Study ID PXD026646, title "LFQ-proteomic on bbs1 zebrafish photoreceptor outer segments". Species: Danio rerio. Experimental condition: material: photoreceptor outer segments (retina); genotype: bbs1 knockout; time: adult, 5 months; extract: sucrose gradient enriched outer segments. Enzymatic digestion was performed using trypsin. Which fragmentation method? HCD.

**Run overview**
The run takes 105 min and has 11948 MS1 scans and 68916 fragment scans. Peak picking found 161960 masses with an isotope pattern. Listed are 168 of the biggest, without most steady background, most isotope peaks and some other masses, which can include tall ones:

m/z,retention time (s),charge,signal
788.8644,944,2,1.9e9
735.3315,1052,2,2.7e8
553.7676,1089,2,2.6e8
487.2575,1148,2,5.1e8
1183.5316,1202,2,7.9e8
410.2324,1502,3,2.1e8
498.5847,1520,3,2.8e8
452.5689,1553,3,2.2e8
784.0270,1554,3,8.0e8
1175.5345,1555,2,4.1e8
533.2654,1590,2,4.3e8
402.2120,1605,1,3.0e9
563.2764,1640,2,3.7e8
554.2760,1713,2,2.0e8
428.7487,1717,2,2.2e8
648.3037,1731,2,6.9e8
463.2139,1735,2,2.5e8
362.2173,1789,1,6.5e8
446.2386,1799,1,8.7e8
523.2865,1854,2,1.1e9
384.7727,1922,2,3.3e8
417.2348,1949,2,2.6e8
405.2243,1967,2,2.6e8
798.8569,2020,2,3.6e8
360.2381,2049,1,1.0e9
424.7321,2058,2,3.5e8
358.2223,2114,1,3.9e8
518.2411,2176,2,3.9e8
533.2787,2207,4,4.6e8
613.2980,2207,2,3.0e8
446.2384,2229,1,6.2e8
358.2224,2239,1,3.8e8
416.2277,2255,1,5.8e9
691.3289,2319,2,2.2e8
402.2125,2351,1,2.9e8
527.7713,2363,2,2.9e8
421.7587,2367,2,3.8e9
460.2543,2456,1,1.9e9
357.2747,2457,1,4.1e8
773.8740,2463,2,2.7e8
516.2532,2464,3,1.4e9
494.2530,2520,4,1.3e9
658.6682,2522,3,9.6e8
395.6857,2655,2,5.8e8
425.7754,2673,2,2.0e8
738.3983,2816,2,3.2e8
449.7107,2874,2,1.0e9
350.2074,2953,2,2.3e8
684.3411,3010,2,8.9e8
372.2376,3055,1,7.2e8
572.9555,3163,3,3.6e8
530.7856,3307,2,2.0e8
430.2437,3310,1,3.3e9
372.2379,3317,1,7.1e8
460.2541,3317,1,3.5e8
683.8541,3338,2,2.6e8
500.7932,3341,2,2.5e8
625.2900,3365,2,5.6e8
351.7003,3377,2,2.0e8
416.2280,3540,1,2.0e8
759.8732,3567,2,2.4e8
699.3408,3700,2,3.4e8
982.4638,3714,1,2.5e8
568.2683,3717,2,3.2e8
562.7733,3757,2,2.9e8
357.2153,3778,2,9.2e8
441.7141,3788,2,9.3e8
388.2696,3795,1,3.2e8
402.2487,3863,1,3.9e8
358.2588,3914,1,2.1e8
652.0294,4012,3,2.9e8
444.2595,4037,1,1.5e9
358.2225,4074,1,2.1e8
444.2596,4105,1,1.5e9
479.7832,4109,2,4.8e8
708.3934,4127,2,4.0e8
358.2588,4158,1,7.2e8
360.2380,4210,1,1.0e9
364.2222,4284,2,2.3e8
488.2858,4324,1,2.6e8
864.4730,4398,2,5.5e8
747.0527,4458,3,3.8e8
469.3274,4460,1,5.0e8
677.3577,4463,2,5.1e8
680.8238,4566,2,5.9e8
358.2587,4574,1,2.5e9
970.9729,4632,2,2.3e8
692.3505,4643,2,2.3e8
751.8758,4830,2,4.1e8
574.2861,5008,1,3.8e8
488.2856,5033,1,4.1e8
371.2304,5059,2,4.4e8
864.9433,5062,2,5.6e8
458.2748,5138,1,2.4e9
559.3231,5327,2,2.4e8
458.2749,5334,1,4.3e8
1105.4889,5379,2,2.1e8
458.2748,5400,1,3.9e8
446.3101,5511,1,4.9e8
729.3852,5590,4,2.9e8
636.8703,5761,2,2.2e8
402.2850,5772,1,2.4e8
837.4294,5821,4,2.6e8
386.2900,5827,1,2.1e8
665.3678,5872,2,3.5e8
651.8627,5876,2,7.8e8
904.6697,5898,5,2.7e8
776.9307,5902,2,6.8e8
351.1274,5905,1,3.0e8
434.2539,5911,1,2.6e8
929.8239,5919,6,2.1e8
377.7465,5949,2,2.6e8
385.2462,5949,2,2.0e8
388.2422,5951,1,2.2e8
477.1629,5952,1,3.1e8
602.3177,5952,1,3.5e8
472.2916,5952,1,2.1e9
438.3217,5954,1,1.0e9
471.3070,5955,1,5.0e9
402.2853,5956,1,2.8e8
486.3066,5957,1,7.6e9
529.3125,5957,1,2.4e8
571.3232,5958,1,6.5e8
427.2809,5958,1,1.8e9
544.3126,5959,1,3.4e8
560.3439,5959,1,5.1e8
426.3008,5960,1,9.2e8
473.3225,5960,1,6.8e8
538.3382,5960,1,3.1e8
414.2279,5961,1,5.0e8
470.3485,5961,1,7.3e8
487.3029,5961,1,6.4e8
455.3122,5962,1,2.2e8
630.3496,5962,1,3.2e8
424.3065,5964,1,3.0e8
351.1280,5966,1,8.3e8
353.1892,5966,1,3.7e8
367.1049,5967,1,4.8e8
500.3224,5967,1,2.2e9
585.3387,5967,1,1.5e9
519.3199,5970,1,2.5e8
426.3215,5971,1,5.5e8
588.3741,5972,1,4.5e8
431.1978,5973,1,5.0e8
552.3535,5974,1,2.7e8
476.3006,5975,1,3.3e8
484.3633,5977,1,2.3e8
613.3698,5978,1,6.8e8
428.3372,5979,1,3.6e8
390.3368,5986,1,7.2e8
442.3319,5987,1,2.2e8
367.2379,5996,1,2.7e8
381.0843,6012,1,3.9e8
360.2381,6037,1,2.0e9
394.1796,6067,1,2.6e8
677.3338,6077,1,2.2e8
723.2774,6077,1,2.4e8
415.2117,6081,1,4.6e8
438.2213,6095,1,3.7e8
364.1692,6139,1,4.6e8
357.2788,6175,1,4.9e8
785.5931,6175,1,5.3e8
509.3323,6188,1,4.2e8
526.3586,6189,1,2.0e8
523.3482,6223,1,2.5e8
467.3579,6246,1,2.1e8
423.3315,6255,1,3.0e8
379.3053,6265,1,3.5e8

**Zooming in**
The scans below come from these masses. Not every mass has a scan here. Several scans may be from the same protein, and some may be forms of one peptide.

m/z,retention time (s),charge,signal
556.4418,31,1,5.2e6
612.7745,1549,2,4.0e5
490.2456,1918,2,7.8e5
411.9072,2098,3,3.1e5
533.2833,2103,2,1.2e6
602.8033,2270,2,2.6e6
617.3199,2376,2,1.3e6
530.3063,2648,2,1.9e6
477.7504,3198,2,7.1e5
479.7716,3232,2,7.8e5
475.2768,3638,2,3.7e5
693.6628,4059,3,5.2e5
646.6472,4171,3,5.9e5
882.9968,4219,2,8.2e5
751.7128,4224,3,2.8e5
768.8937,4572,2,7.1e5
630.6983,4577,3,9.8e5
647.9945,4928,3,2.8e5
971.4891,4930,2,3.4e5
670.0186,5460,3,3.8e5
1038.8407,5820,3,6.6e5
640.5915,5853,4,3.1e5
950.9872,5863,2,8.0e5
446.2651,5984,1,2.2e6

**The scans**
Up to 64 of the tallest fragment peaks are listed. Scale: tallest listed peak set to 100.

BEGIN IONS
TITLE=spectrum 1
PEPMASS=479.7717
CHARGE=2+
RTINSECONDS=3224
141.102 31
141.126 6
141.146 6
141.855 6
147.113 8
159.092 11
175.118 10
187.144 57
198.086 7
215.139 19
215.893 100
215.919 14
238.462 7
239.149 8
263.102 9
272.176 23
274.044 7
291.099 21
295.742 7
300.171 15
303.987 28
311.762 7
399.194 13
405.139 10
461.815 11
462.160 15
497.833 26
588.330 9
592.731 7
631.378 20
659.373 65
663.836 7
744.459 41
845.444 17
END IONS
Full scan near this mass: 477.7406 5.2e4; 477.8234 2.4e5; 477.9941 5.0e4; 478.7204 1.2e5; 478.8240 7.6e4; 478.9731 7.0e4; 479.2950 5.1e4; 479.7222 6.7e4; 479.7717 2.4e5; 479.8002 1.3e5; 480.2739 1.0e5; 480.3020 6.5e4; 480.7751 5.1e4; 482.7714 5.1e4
Assignment: LWAAELQK - 95%
Protein: Synaptojanin-1 (synj1, A0A8M2B1N6)
Identified fragments:
  147.113 y_1
  159.092 immonium W
  272.176 a_2
  300.171 b_2
  588.330 y_5
  659.373 y_6
  845.444 y_7

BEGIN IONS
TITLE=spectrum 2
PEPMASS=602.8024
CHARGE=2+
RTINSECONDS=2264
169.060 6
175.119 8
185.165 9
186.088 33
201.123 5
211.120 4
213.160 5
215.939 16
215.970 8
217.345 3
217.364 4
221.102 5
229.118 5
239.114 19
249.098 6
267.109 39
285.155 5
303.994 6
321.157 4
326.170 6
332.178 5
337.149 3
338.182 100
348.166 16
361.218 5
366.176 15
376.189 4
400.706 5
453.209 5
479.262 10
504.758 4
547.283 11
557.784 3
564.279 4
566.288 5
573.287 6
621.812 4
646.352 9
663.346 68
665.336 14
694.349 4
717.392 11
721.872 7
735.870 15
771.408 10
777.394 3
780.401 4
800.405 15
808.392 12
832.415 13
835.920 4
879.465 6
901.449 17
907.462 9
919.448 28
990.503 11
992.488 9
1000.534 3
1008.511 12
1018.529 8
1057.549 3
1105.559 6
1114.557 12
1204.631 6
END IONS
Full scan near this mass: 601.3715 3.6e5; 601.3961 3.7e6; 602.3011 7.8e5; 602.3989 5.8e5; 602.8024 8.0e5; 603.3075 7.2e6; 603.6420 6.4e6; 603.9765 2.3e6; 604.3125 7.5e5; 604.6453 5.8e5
Assignment: ANVSDAVADSVR selected as M+1 - 90%
Identified fragments:
  169.060 b_2-NH3
  175.119 y_1
  186.088 b_2
  285.155 b_3
  361.218 y_3
  547.283 y_5
  557.784 y_11-H2O²⁺
  646.352 y_6
  717.392 y_7
  832.415 y_8
  919.448 y_9
  1114.557 y_11-H2O
Probably mixed in: HEVISQGGVTHPIDYR, 3+, precursor 603.31. Ions: b_2 267.109, y_2 338.182, b_3 366.176, y_3 453.209, b_4 479.262, y_5 663.346, b_6 694.349, y_6 800.405, b_8 808.392, y_7 901.449, b_9 907.462, b_10 1008.511, y_9 1057.549

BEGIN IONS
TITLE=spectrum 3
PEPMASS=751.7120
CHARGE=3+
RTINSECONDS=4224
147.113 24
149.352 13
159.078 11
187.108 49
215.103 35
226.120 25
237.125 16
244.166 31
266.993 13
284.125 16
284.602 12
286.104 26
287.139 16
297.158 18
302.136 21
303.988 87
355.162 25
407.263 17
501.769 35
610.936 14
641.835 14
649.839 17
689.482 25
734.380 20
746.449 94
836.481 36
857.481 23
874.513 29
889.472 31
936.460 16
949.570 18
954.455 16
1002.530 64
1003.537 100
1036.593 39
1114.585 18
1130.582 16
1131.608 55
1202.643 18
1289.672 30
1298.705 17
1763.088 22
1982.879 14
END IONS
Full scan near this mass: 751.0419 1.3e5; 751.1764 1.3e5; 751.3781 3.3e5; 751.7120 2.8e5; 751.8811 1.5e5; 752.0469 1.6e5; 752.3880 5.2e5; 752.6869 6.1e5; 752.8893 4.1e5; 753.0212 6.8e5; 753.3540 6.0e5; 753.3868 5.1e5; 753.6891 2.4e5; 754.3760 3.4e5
Assignment: ELAGSPVDGQPAGAPFSQGLEPK selected as M+1 - 90%
Protein: Synaptojanin-1 (synj1, A0A8M2B1N6)
Identified fragments:
  147.113 y_1
  187.108 y_3²⁺
  226.120 internal PAG
  244.166 y_2
  297.158 internal QPA
  501.769 y_9²⁺
  649.839 y_13²⁺
  954.455 b_10
  1002.530 y_9
  1003.537 y_9 13C
  1130.582 y_11

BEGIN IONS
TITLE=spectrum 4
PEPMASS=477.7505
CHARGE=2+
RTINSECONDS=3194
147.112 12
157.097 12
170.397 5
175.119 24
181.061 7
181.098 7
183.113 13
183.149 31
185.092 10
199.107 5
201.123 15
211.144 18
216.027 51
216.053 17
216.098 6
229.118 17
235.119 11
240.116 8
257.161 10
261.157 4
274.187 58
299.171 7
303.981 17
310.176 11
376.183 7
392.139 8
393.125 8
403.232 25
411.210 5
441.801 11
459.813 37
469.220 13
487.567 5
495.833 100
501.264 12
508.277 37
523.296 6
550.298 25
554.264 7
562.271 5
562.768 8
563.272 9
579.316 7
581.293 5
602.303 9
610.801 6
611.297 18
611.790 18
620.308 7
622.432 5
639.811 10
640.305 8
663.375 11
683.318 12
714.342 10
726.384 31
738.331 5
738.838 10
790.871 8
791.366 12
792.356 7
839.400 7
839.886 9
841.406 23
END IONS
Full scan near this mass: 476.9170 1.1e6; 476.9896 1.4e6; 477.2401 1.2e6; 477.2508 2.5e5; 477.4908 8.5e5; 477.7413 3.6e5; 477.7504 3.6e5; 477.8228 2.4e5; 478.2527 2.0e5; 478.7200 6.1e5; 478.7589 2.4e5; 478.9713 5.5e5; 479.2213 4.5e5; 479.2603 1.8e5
Assignment: LDFAPTYK - 99%
Protein: Synaptojanin-1 (synj1, A0A8M2B1N6)
Identified fragments:
  147.112 y_1
  201.123 a_2
  229.118 b_2
  310.176 y_2
  376.183 b_3
  508.277 y_4
  579.316 y_5
  726.384 y_6
  841.406 y_7

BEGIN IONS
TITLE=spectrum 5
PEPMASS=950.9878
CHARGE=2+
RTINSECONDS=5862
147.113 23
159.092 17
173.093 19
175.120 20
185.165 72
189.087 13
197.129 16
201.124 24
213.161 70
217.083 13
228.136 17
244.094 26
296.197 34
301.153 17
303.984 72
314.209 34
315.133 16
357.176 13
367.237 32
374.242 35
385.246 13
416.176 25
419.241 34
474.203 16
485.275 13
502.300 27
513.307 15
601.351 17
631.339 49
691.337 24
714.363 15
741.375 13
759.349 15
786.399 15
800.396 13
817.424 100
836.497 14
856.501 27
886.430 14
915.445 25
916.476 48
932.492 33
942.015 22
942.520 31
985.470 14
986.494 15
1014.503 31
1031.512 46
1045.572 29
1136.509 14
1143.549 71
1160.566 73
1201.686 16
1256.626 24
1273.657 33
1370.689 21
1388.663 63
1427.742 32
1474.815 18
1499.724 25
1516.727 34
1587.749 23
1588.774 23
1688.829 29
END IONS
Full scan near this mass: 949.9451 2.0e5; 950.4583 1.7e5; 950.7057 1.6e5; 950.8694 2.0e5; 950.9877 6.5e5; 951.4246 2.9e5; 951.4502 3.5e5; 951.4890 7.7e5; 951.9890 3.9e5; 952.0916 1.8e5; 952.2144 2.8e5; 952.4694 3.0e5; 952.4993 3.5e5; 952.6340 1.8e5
Assignment: IVTAQDLEDVWEQNLK - 99%
Protein: Large ribosomal subunit protein mL46 (mrpl46, Q6DGR0)
Identified fragments:
  147.113 y_1
  159.092 immonium W
  173.093 internal TA
  185.165 a_2
  201.124 internal VT
  213.161 b_2
  228.136 internal NL
  244.094 internal QD
  296.197 b_3-H2O
  301.153 internal TAQ
  314.209 b_3
  315.133 internal AQD
  357.176 internal QDL
  367.237 b_4-H2O
  374.242 y_3
  385.246 b_4
  416.176 internal TAQD
  485.275 y_4-NH3
  502.300 y_4
  513.307 b_5
  631.339 y_5
  800.396 y_6-NH3
  817.424 y_6
  916.476 y_7
  985.470 b_9
  1014.503 y_8-NH3
  1031.512 y_8
  1143.549 y_9-NH3
  1160.566 y_9
  1256.626 y_10-NH3
  1273.657 y_10
  1388.663 y_11
  1499.724 y_12-NH3
  1516.727 y_12
  1587.749 y_13
  1688.829 y_14

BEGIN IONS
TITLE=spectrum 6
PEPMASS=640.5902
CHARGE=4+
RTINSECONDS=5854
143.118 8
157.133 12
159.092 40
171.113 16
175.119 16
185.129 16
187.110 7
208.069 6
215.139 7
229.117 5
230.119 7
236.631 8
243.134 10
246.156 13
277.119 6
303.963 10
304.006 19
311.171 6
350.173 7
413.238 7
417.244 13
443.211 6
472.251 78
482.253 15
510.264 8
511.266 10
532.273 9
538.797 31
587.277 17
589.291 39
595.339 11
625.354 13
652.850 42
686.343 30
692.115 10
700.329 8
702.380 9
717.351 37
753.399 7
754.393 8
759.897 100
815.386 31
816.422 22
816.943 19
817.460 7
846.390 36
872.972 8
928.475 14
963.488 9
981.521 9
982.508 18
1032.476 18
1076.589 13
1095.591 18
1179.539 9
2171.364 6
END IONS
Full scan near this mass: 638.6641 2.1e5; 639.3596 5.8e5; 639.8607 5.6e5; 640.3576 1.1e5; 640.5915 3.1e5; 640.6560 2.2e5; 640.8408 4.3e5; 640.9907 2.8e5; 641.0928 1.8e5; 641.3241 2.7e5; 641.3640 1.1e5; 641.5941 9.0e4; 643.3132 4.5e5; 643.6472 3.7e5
Assignment: TSDHRPVVAIIDVDILEVDPEAR - 99%
Protein: Synaptojanin-1 (synj1, A0A8M2B1N6)
Identified fragments:
  143.118 internal VA-CO
  157.133 internal AI-CO
  171.113 internal VA
  175.119 y_1
  185.129 internal AI
  215.139 internal LE-CO
  229.117 internal ID
  236.631 y_4²⁺
  243.134 internal LE
  246.156 y_2
  413.238 internal AIID
  443.211 internal IDVD
  472.251 y_4
  482.253 b_9²⁺
  538.797 b_10²⁺
  587.277 y_5
  595.339 b_11²⁺
  652.850 b_12²⁺
  686.343 y_6
  702.380 b_13²⁺
  759.897 b_14²⁺
  815.386 y_7
  872.972 b_16²⁺
  928.475 y_8
  963.488 b_9
  1076.589 b_10

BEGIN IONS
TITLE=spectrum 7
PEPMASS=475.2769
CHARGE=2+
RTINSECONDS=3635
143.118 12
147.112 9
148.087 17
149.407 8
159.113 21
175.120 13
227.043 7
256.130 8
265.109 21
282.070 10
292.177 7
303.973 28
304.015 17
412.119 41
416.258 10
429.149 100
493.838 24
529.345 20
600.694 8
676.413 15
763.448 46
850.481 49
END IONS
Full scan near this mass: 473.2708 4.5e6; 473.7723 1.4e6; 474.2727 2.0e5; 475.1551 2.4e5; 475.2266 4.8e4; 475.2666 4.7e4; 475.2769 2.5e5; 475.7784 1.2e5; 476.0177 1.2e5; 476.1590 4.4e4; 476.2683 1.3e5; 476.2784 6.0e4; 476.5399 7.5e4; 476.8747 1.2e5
Assignment: VSSFIQIR - 99%
Protein: Synaptojanin-1 (synj1, A0A8M2B1N6)
Identified fragments:
  159.113 a_2
  175.120 y_1
  256.130 b_3-H2O
  416.258 y_3
  529.345 y_4
  676.413 y_5
  763.448 y_6
  850.481 y_7

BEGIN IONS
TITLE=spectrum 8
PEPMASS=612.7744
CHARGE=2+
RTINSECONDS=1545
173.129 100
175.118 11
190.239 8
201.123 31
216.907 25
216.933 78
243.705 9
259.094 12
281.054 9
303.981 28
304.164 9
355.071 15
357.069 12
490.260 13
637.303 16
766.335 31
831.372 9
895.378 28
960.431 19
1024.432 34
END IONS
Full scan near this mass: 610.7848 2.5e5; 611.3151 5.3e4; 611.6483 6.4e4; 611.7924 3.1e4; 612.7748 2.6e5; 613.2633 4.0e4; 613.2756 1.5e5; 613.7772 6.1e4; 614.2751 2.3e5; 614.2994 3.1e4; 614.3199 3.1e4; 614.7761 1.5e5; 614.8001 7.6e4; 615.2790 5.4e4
Assignment: SLEEEM[+15.9949]SVER - 99%
Protein: Synaptojanin-1 (synj1, A0A8M2B1N6)
Identified fragments:
  173.129 a_2
  175.118 y_1
  201.123 b_2
  259.094 internal EE
  304.164 y_2
  490.260 y_4
  637.303 y_5
  766.335 y_6
  895.378 y_7
  960.431 y_8-CH4SO
  1024.432 y_8

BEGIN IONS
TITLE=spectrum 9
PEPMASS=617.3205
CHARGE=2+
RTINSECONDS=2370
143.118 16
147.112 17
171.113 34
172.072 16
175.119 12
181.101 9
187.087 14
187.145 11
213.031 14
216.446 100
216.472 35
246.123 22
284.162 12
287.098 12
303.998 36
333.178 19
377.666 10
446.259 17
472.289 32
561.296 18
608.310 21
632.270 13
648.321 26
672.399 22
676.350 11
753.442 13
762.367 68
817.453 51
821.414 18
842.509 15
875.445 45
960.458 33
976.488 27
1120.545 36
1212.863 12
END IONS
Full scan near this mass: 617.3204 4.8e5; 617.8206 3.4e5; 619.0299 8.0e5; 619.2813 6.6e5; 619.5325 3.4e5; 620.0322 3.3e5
Assignment: LGSTLNSDLADK - 99%
Protein: Synaptojanin-1 (synj1, A0A8M2B1N6)
Identified fragments:
  143.118 a_2
  147.112 y_1
  171.113 b_2
  333.178 y_3
  446.259 y_4
  561.296 y_5
  608.310 precursor-H2O²⁺
  648.321 y_6
  762.367 y_7
  875.445 y_8
  976.488 y_9
  1120.545 y_11

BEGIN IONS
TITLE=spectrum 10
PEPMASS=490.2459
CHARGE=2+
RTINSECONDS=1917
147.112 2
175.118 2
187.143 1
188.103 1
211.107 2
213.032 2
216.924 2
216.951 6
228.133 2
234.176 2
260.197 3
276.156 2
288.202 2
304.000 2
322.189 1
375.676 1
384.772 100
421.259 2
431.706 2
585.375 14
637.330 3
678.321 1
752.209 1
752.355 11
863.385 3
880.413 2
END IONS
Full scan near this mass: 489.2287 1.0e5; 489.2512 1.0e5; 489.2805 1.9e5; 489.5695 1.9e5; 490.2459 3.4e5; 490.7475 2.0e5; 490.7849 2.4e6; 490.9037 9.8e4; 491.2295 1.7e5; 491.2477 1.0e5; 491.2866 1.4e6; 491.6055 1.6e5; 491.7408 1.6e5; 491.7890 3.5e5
Assignment: VQDSEVFR - 99%
Protein: Synaptojanin-1 (synj1, A0A8M2B1N6)
Identified fragments:
  175.118 y_1
  211.107 b_2-NH3
  228.133 b_2
  322.189 y_2
  421.259 y_3
  431.706 y_7-H2O²⁺
  637.330 y_5
  752.355 y_6
  863.385 y_7-NH3
  880.413 y_7

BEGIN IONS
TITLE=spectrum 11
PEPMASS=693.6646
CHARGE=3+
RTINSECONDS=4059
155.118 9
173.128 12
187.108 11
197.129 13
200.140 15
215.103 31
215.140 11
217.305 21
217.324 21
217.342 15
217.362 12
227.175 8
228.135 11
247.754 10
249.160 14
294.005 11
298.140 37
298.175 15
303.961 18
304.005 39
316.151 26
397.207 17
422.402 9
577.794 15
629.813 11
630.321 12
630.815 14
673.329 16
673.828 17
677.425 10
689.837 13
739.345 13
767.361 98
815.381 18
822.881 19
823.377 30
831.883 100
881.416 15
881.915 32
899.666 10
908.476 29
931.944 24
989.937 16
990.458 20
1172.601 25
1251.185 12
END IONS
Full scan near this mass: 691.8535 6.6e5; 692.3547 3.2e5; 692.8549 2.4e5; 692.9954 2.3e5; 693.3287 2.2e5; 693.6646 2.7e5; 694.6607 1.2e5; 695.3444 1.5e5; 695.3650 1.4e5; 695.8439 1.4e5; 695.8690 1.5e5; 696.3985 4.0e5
Assignment: VDTVEGMSPLAQMEEERR selected as M+2 - 90%
Protein: Septin (septin7b, A0A8M3ATV2)
Identified fragments:
  187.108 a_2
  215.103 b_2
  298.140 b_3-H2O
  298.175 internal SPL
  316.151 b_3
  397.207 b_4-H2O
  629.813 y_10²⁺
  673.329 y_11²⁺
  673.828 y_11²⁺ 13C
  767.361 y_13²⁺
  822.881 y_14-H2O²⁺
  823.377 y_14-H2O²⁺ 13C
  831.883 y_14²⁺
  881.416 y_15²⁺
  881.915 y_15²⁺ 13C
  931.944 y_16²⁺

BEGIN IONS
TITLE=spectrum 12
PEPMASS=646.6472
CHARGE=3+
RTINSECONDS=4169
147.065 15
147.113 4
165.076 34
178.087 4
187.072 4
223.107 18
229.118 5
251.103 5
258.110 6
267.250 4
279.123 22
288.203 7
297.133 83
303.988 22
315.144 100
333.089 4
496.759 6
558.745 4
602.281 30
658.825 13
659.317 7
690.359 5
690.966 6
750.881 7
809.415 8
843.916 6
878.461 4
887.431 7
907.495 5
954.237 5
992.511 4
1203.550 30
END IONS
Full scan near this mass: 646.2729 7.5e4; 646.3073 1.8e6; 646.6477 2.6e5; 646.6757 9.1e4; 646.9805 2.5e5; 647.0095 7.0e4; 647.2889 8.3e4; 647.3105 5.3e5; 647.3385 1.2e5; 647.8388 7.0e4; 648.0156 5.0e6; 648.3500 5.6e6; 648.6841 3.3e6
Assignment: YSGEALLPC[+57.0215]HFTGSEIR selected as M+1 - 90%
Protein: Mitochondrial-processing peptidase subunit beta (pmpcb, Q5EB15)
Identified fragments:
  223.107 a_2
  251.103 b_2
  258.110 internal GEA
  288.203 y_2
  602.281 y_10²⁺
  658.825 y_11²⁺
  750.881 y_13²⁺
  809.415 y_7
  843.916 y_15²⁺
  887.431 y_16²⁺
  1203.550 y_10

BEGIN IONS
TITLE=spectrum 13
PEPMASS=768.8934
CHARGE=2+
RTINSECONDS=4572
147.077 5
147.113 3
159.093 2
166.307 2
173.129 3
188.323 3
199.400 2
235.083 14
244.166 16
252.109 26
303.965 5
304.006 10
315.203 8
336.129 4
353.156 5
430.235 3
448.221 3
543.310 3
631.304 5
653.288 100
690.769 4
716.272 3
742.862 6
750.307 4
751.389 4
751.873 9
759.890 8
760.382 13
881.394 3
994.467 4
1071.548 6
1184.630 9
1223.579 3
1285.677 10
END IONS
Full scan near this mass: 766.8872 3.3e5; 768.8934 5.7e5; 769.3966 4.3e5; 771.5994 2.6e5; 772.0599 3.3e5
Assignment: NHTLNDWLLDAPK - 99%
Protein: Synaptojanin-1 (synj1, A0A8M2B1N6)
Identified fragments:
  147.113 y_1
  159.093 immonium W
  235.083 b_2-NH3
  244.166 y_2
  252.109 b_2
  315.203 y_3
  336.129 b_3-NH3
  353.156 b_3
  430.235 y_4
  543.310 y_5
  759.890 precursor-H2O²⁺
  760.382 precursor-NH3²⁺
  881.394 b_7
  994.467 b_8
  1071.548 y_9
  1184.630 y_10
  1285.677 y_11

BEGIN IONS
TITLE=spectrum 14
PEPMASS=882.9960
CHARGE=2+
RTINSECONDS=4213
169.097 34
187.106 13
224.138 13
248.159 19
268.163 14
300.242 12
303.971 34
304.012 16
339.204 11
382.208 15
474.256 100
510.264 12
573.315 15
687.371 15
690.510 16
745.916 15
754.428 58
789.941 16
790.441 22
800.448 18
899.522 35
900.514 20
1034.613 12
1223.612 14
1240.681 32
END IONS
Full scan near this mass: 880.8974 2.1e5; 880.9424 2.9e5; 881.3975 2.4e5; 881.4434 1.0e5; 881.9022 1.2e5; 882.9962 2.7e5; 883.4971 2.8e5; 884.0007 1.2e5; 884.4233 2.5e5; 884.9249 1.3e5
Assignment: VSAPAVNQVVLNVPETK - 99%
Protein: Mitochondrial-processing peptidase subunit beta (pmpcb, Q5EB15)
Identified fragments:
  169.097 b_2-H2O
  187.106 b_2
  248.159 y_2
  268.163 internal PAV
  339.204 internal APAV
  382.208 internal PAVN
  474.256 y_4
  510.264 internal PAVNQ
  573.315 y_5
  687.371 y_6
  745.916 y_14-NH3²⁺
  754.428 y_14²⁺
  789.941 y_15²⁺
  790.441 y_15²⁺ 13C
  800.448 y_7
  899.522 y_8
  1240.681 y_11

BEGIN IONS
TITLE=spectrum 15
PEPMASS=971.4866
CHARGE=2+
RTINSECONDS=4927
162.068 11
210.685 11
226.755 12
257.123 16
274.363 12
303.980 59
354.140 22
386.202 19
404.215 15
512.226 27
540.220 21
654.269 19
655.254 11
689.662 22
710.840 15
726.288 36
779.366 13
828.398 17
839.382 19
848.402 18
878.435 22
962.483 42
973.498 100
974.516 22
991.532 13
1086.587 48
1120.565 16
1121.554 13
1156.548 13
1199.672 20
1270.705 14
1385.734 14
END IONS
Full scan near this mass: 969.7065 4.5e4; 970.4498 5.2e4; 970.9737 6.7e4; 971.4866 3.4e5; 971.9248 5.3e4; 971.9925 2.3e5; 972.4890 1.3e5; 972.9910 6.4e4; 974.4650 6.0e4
Assignment: QQNWDALIGGDQLVEQK - 90%
Protein: Synaptojanin-1 (synj1, A0A8M2B1N6)
Identified fragments:
  257.123 b_2
  354.140 b_3-NH3
  386.202 y_3-H2O
  404.215 y_3
  540.220 b_4-NH3
  654.269 b_5-H2O
  655.254 b_5-NH3
  726.288 b_6-NH3
  839.382 b_7-NH3
  962.483 precursor-H2O²⁺
  973.498 y_9
  1086.587 y_10
  1199.672 y_11
  1270.705 y_12
  1385.734 y_13

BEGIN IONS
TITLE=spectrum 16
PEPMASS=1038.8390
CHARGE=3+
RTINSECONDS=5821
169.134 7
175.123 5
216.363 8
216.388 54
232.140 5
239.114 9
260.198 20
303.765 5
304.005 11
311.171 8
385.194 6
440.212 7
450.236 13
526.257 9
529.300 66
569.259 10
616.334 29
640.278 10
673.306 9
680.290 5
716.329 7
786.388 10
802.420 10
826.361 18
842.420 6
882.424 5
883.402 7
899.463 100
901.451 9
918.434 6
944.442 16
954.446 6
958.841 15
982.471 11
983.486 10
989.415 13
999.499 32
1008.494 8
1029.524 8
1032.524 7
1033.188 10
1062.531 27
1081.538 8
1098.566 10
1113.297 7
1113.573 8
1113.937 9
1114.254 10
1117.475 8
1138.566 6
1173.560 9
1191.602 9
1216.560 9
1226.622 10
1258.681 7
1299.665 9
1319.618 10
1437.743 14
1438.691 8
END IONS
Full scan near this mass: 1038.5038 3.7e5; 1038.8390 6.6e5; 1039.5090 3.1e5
Assignment: TAEELELNVVGAPVNEEEQYPWSPGDLK selected as M+1 - 90%
Protein: Synaptojanin-1 (synj1, A0A8M2B1N6)
Identified fragments:
  260.198 y_2
  311.171 internal PVN
  440.212 internal PVNE
  450.236 y_8²⁺
  526.257 b_5-H2O
  529.300 y_5
  569.259 internal PVNEE
  616.334 y_6
  640.278 internal PWSPGD
  673.306 b_6
  716.329 y_12-NH3²⁺
  786.388 b_7
  802.420 y_7
  882.424 b_8-H2O
  883.402 b_8-NH3
  899.463 y_8
  944.442 y_16²⁺
  982.471 b_9-NH3
  999.499 b_9
  1062.531 y_9
  1081.538 b_10-NH3
  1098.566 b_10
  1138.566 b_11-NH3
  1173.560 y_10-NH3
  1226.622 b_12
  1319.618 y_11

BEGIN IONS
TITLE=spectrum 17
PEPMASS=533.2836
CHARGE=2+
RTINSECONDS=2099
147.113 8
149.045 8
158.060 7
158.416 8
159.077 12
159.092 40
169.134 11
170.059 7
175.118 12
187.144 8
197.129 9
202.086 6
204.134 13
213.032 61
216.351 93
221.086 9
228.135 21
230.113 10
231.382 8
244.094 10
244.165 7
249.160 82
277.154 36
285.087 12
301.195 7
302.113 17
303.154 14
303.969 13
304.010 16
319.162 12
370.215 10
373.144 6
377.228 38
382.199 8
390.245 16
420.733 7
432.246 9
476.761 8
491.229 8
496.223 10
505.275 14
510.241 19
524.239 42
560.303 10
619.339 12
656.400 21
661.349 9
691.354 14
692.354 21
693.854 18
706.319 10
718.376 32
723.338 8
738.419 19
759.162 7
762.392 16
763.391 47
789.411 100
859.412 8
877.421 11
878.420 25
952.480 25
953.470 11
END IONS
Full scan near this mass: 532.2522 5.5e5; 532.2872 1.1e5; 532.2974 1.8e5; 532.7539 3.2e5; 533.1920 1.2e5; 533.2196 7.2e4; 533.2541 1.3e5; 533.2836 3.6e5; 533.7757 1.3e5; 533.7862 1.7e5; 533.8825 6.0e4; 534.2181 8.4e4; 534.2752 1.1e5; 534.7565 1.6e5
Assignment: IYAGTGALDGK - 99%
Protein: Synaptojanin-1 (synj1, A0A8M2B1N6)
Identified fragments:
  147.113 y_1
  204.134 y_2
  230.113 internal AGT
  249.160 a_2
  277.154 b_2
  319.162 y_3
  432.246 y_4
  560.303 y_6
  661.349 y_7
  718.376 y_8
  789.411 y_9
  952.480 y_10

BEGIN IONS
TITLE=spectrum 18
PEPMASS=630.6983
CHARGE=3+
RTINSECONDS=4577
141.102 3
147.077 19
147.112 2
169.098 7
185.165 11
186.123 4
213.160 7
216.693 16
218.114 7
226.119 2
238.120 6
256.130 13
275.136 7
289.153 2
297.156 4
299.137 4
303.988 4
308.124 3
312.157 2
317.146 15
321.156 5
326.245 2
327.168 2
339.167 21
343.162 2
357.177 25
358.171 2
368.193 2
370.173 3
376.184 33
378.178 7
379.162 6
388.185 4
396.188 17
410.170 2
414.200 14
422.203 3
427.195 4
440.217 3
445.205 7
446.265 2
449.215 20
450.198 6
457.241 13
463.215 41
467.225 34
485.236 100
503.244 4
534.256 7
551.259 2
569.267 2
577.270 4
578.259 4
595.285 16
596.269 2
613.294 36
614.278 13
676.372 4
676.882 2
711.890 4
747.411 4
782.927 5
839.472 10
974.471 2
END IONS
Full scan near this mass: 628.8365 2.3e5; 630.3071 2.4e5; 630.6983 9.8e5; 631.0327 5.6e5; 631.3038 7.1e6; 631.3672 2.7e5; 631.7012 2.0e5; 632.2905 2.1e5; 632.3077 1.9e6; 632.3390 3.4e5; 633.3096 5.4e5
Assignment: IVLAAAGGVSHNQLIDLAK - 90%
Protein: Mitochondrial-processing peptidase subunit beta (pmpcb, Q5EB15)
Identified fragments:
  147.112 y_1
  185.165 a_2
  213.160 b_2
  326.245 b_3
  446.265 y_4
  676.372 y_13²⁺
  711.890 y_14²⁺
  747.411 y_15²⁺
  782.927 y_16²⁺
  839.472 y_17²⁺

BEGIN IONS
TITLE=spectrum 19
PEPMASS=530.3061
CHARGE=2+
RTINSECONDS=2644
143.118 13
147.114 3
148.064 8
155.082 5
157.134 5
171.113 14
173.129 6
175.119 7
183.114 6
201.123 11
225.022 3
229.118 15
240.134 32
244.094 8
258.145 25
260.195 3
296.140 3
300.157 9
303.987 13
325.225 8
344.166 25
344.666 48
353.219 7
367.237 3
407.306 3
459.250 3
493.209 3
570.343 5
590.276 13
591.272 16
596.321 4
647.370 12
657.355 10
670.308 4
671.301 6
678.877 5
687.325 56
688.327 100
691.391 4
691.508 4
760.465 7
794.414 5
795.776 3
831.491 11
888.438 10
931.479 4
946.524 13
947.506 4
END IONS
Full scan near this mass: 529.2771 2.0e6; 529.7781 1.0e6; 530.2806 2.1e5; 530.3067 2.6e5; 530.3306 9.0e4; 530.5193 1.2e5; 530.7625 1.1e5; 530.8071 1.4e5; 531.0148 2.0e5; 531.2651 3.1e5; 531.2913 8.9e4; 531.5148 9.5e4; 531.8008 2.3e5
Assignment: IDAINATTIK - 90%
Protein: Mitochondrial-processing peptidase subunit beta (pmpcb, Q5EB15)
Identified fragments:
  147.114 y_1
  201.123 a_2
  229.118 b_2
  260.195 y_2
  300.157 b_3
  647.370 y_6
  760.465 y_7
  831.491 y_8
  946.524 y_9

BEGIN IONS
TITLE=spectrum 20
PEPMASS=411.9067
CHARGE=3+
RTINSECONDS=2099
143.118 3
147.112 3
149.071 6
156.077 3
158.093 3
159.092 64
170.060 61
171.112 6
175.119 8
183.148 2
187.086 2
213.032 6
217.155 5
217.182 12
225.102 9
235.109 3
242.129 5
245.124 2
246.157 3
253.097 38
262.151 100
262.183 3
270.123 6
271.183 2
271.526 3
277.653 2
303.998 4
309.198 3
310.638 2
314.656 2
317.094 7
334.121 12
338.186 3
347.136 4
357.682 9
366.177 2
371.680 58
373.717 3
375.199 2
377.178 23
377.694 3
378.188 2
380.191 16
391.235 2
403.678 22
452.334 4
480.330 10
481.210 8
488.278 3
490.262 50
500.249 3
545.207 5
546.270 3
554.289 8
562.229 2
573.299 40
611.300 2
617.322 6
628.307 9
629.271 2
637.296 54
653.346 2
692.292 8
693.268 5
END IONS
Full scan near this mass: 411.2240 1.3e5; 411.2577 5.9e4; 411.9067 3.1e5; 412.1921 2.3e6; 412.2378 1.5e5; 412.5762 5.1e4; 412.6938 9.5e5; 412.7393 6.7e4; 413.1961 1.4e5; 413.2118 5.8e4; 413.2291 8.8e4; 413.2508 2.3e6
Assignment: RIPLHELEAR - 90%
Protein: Mitochondrial-processing peptidase subunit beta (pmpcb, Q5EB15)
Identified fragments:
  158.093 y_1-NH3
  175.119 y_1
  246.157 y_2
  309.198 b_5²⁺
  373.717 b_6²⁺
  375.199 y_3
  377.694 y_6²⁺
  452.334 a_4
  480.330 b_4
  488.278 y_4
  617.322 y_5

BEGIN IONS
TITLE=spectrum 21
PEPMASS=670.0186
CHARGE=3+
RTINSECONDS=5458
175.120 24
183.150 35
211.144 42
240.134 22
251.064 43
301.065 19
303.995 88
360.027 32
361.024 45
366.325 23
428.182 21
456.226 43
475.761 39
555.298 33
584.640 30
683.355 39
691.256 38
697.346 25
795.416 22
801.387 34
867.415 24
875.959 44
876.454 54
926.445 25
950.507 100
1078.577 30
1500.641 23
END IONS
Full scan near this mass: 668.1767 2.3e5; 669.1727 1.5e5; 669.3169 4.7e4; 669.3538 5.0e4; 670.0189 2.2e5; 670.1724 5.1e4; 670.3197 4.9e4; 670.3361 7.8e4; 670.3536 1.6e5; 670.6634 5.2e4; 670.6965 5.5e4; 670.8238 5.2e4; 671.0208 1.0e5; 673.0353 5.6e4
Assignment: GSIPLFWEQPGIQVGSHR - 90%
Protein: Synaptojanin-1 (synj1, A0A8M2B1N6)
Identified fragments:
  175.120 y_1
  240.134 b_3-H2O
  456.226 y_4
  475.761 y_9²⁺
  555.298 y_5
  683.355 y_6
  697.346 y_12²⁺
  801.387 internal PLFWEQ
  875.959 y_15²⁺
  876.454 y_15²⁺ 13C
  950.507 y_9
  1078.577 y_10

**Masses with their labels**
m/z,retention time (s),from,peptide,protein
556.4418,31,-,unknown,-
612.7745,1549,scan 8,SLEEEM[+15.9949]SVER,synj1
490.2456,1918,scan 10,VQDSEVFR,synj1
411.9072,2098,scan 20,RIPLHELEAR,pmpcb
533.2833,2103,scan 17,IYAGTGALDGK,synj1
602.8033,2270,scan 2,ANVSDAVADSVR selected as M+1,-
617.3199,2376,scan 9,LGSTLNSDLADK,synj1
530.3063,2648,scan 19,IDAINATTIK,pmpcb
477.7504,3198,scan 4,LDFAPTYK,synj1
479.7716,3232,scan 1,LWAAELQK,synj1
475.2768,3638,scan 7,VSSFIQIR,synj1
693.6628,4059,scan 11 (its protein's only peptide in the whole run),VDTVEGMSPLAQMEEERR selected as M+2,septin7b (rests on one peptide)
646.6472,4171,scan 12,YSGEALLPC[+57.0215]HFTGSEIR selected as M+1,pmpcb
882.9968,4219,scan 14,VSAPAVNQVVLNVPETK,pmpcb
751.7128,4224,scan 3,ELAGSPVDGQPAGAPFSQGLEPK selected as M+1,synj1
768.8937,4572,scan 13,NHTLNDWLLDAPK,synj1
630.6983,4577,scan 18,IVLAAAGGVSHNQLIDLAK,pmpcb
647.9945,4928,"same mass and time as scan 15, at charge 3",QQNWDALIGGDQLVEQK,synj1
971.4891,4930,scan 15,QQNWDALIGGDQLVEQK,synj1
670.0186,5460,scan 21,GSIPLFWEQPGIQVGSHR,synj1
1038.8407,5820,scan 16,TAEELELNVVGAPVNEEEQYPWSPGDLK selected as M+1,synj1
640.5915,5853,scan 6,TSDHRPVVAIIDVDILEVDPEAR,synj1
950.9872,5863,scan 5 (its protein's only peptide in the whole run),IVTAQDLEDVWEQNLK,mrpl46 (rests on one peptide)
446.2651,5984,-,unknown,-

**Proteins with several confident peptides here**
- Scans 1, 3, 4, 6, 7, 8, 9, 10, 13, 15, 16, 17 and 21: 13 peptides of Synaptojanin-1 (synj1, A0A8M2B1N6). These scans cover residues 90-97, 243-268, 441-451, 486-497, 560-572, 615-622, 753-769, 783-790, 825-852, 861-883, 980-989 and 1089-1111 of its 1610 residues.
- Scans 12, 14, 18, 19 and 20: 5 peptides of Mitochondrial-processing peptidase subunit beta (pmpcb, Q5EB15). These scans cover residues 29-45, 225-243, 253-269 and 416-435 of its 470 residues.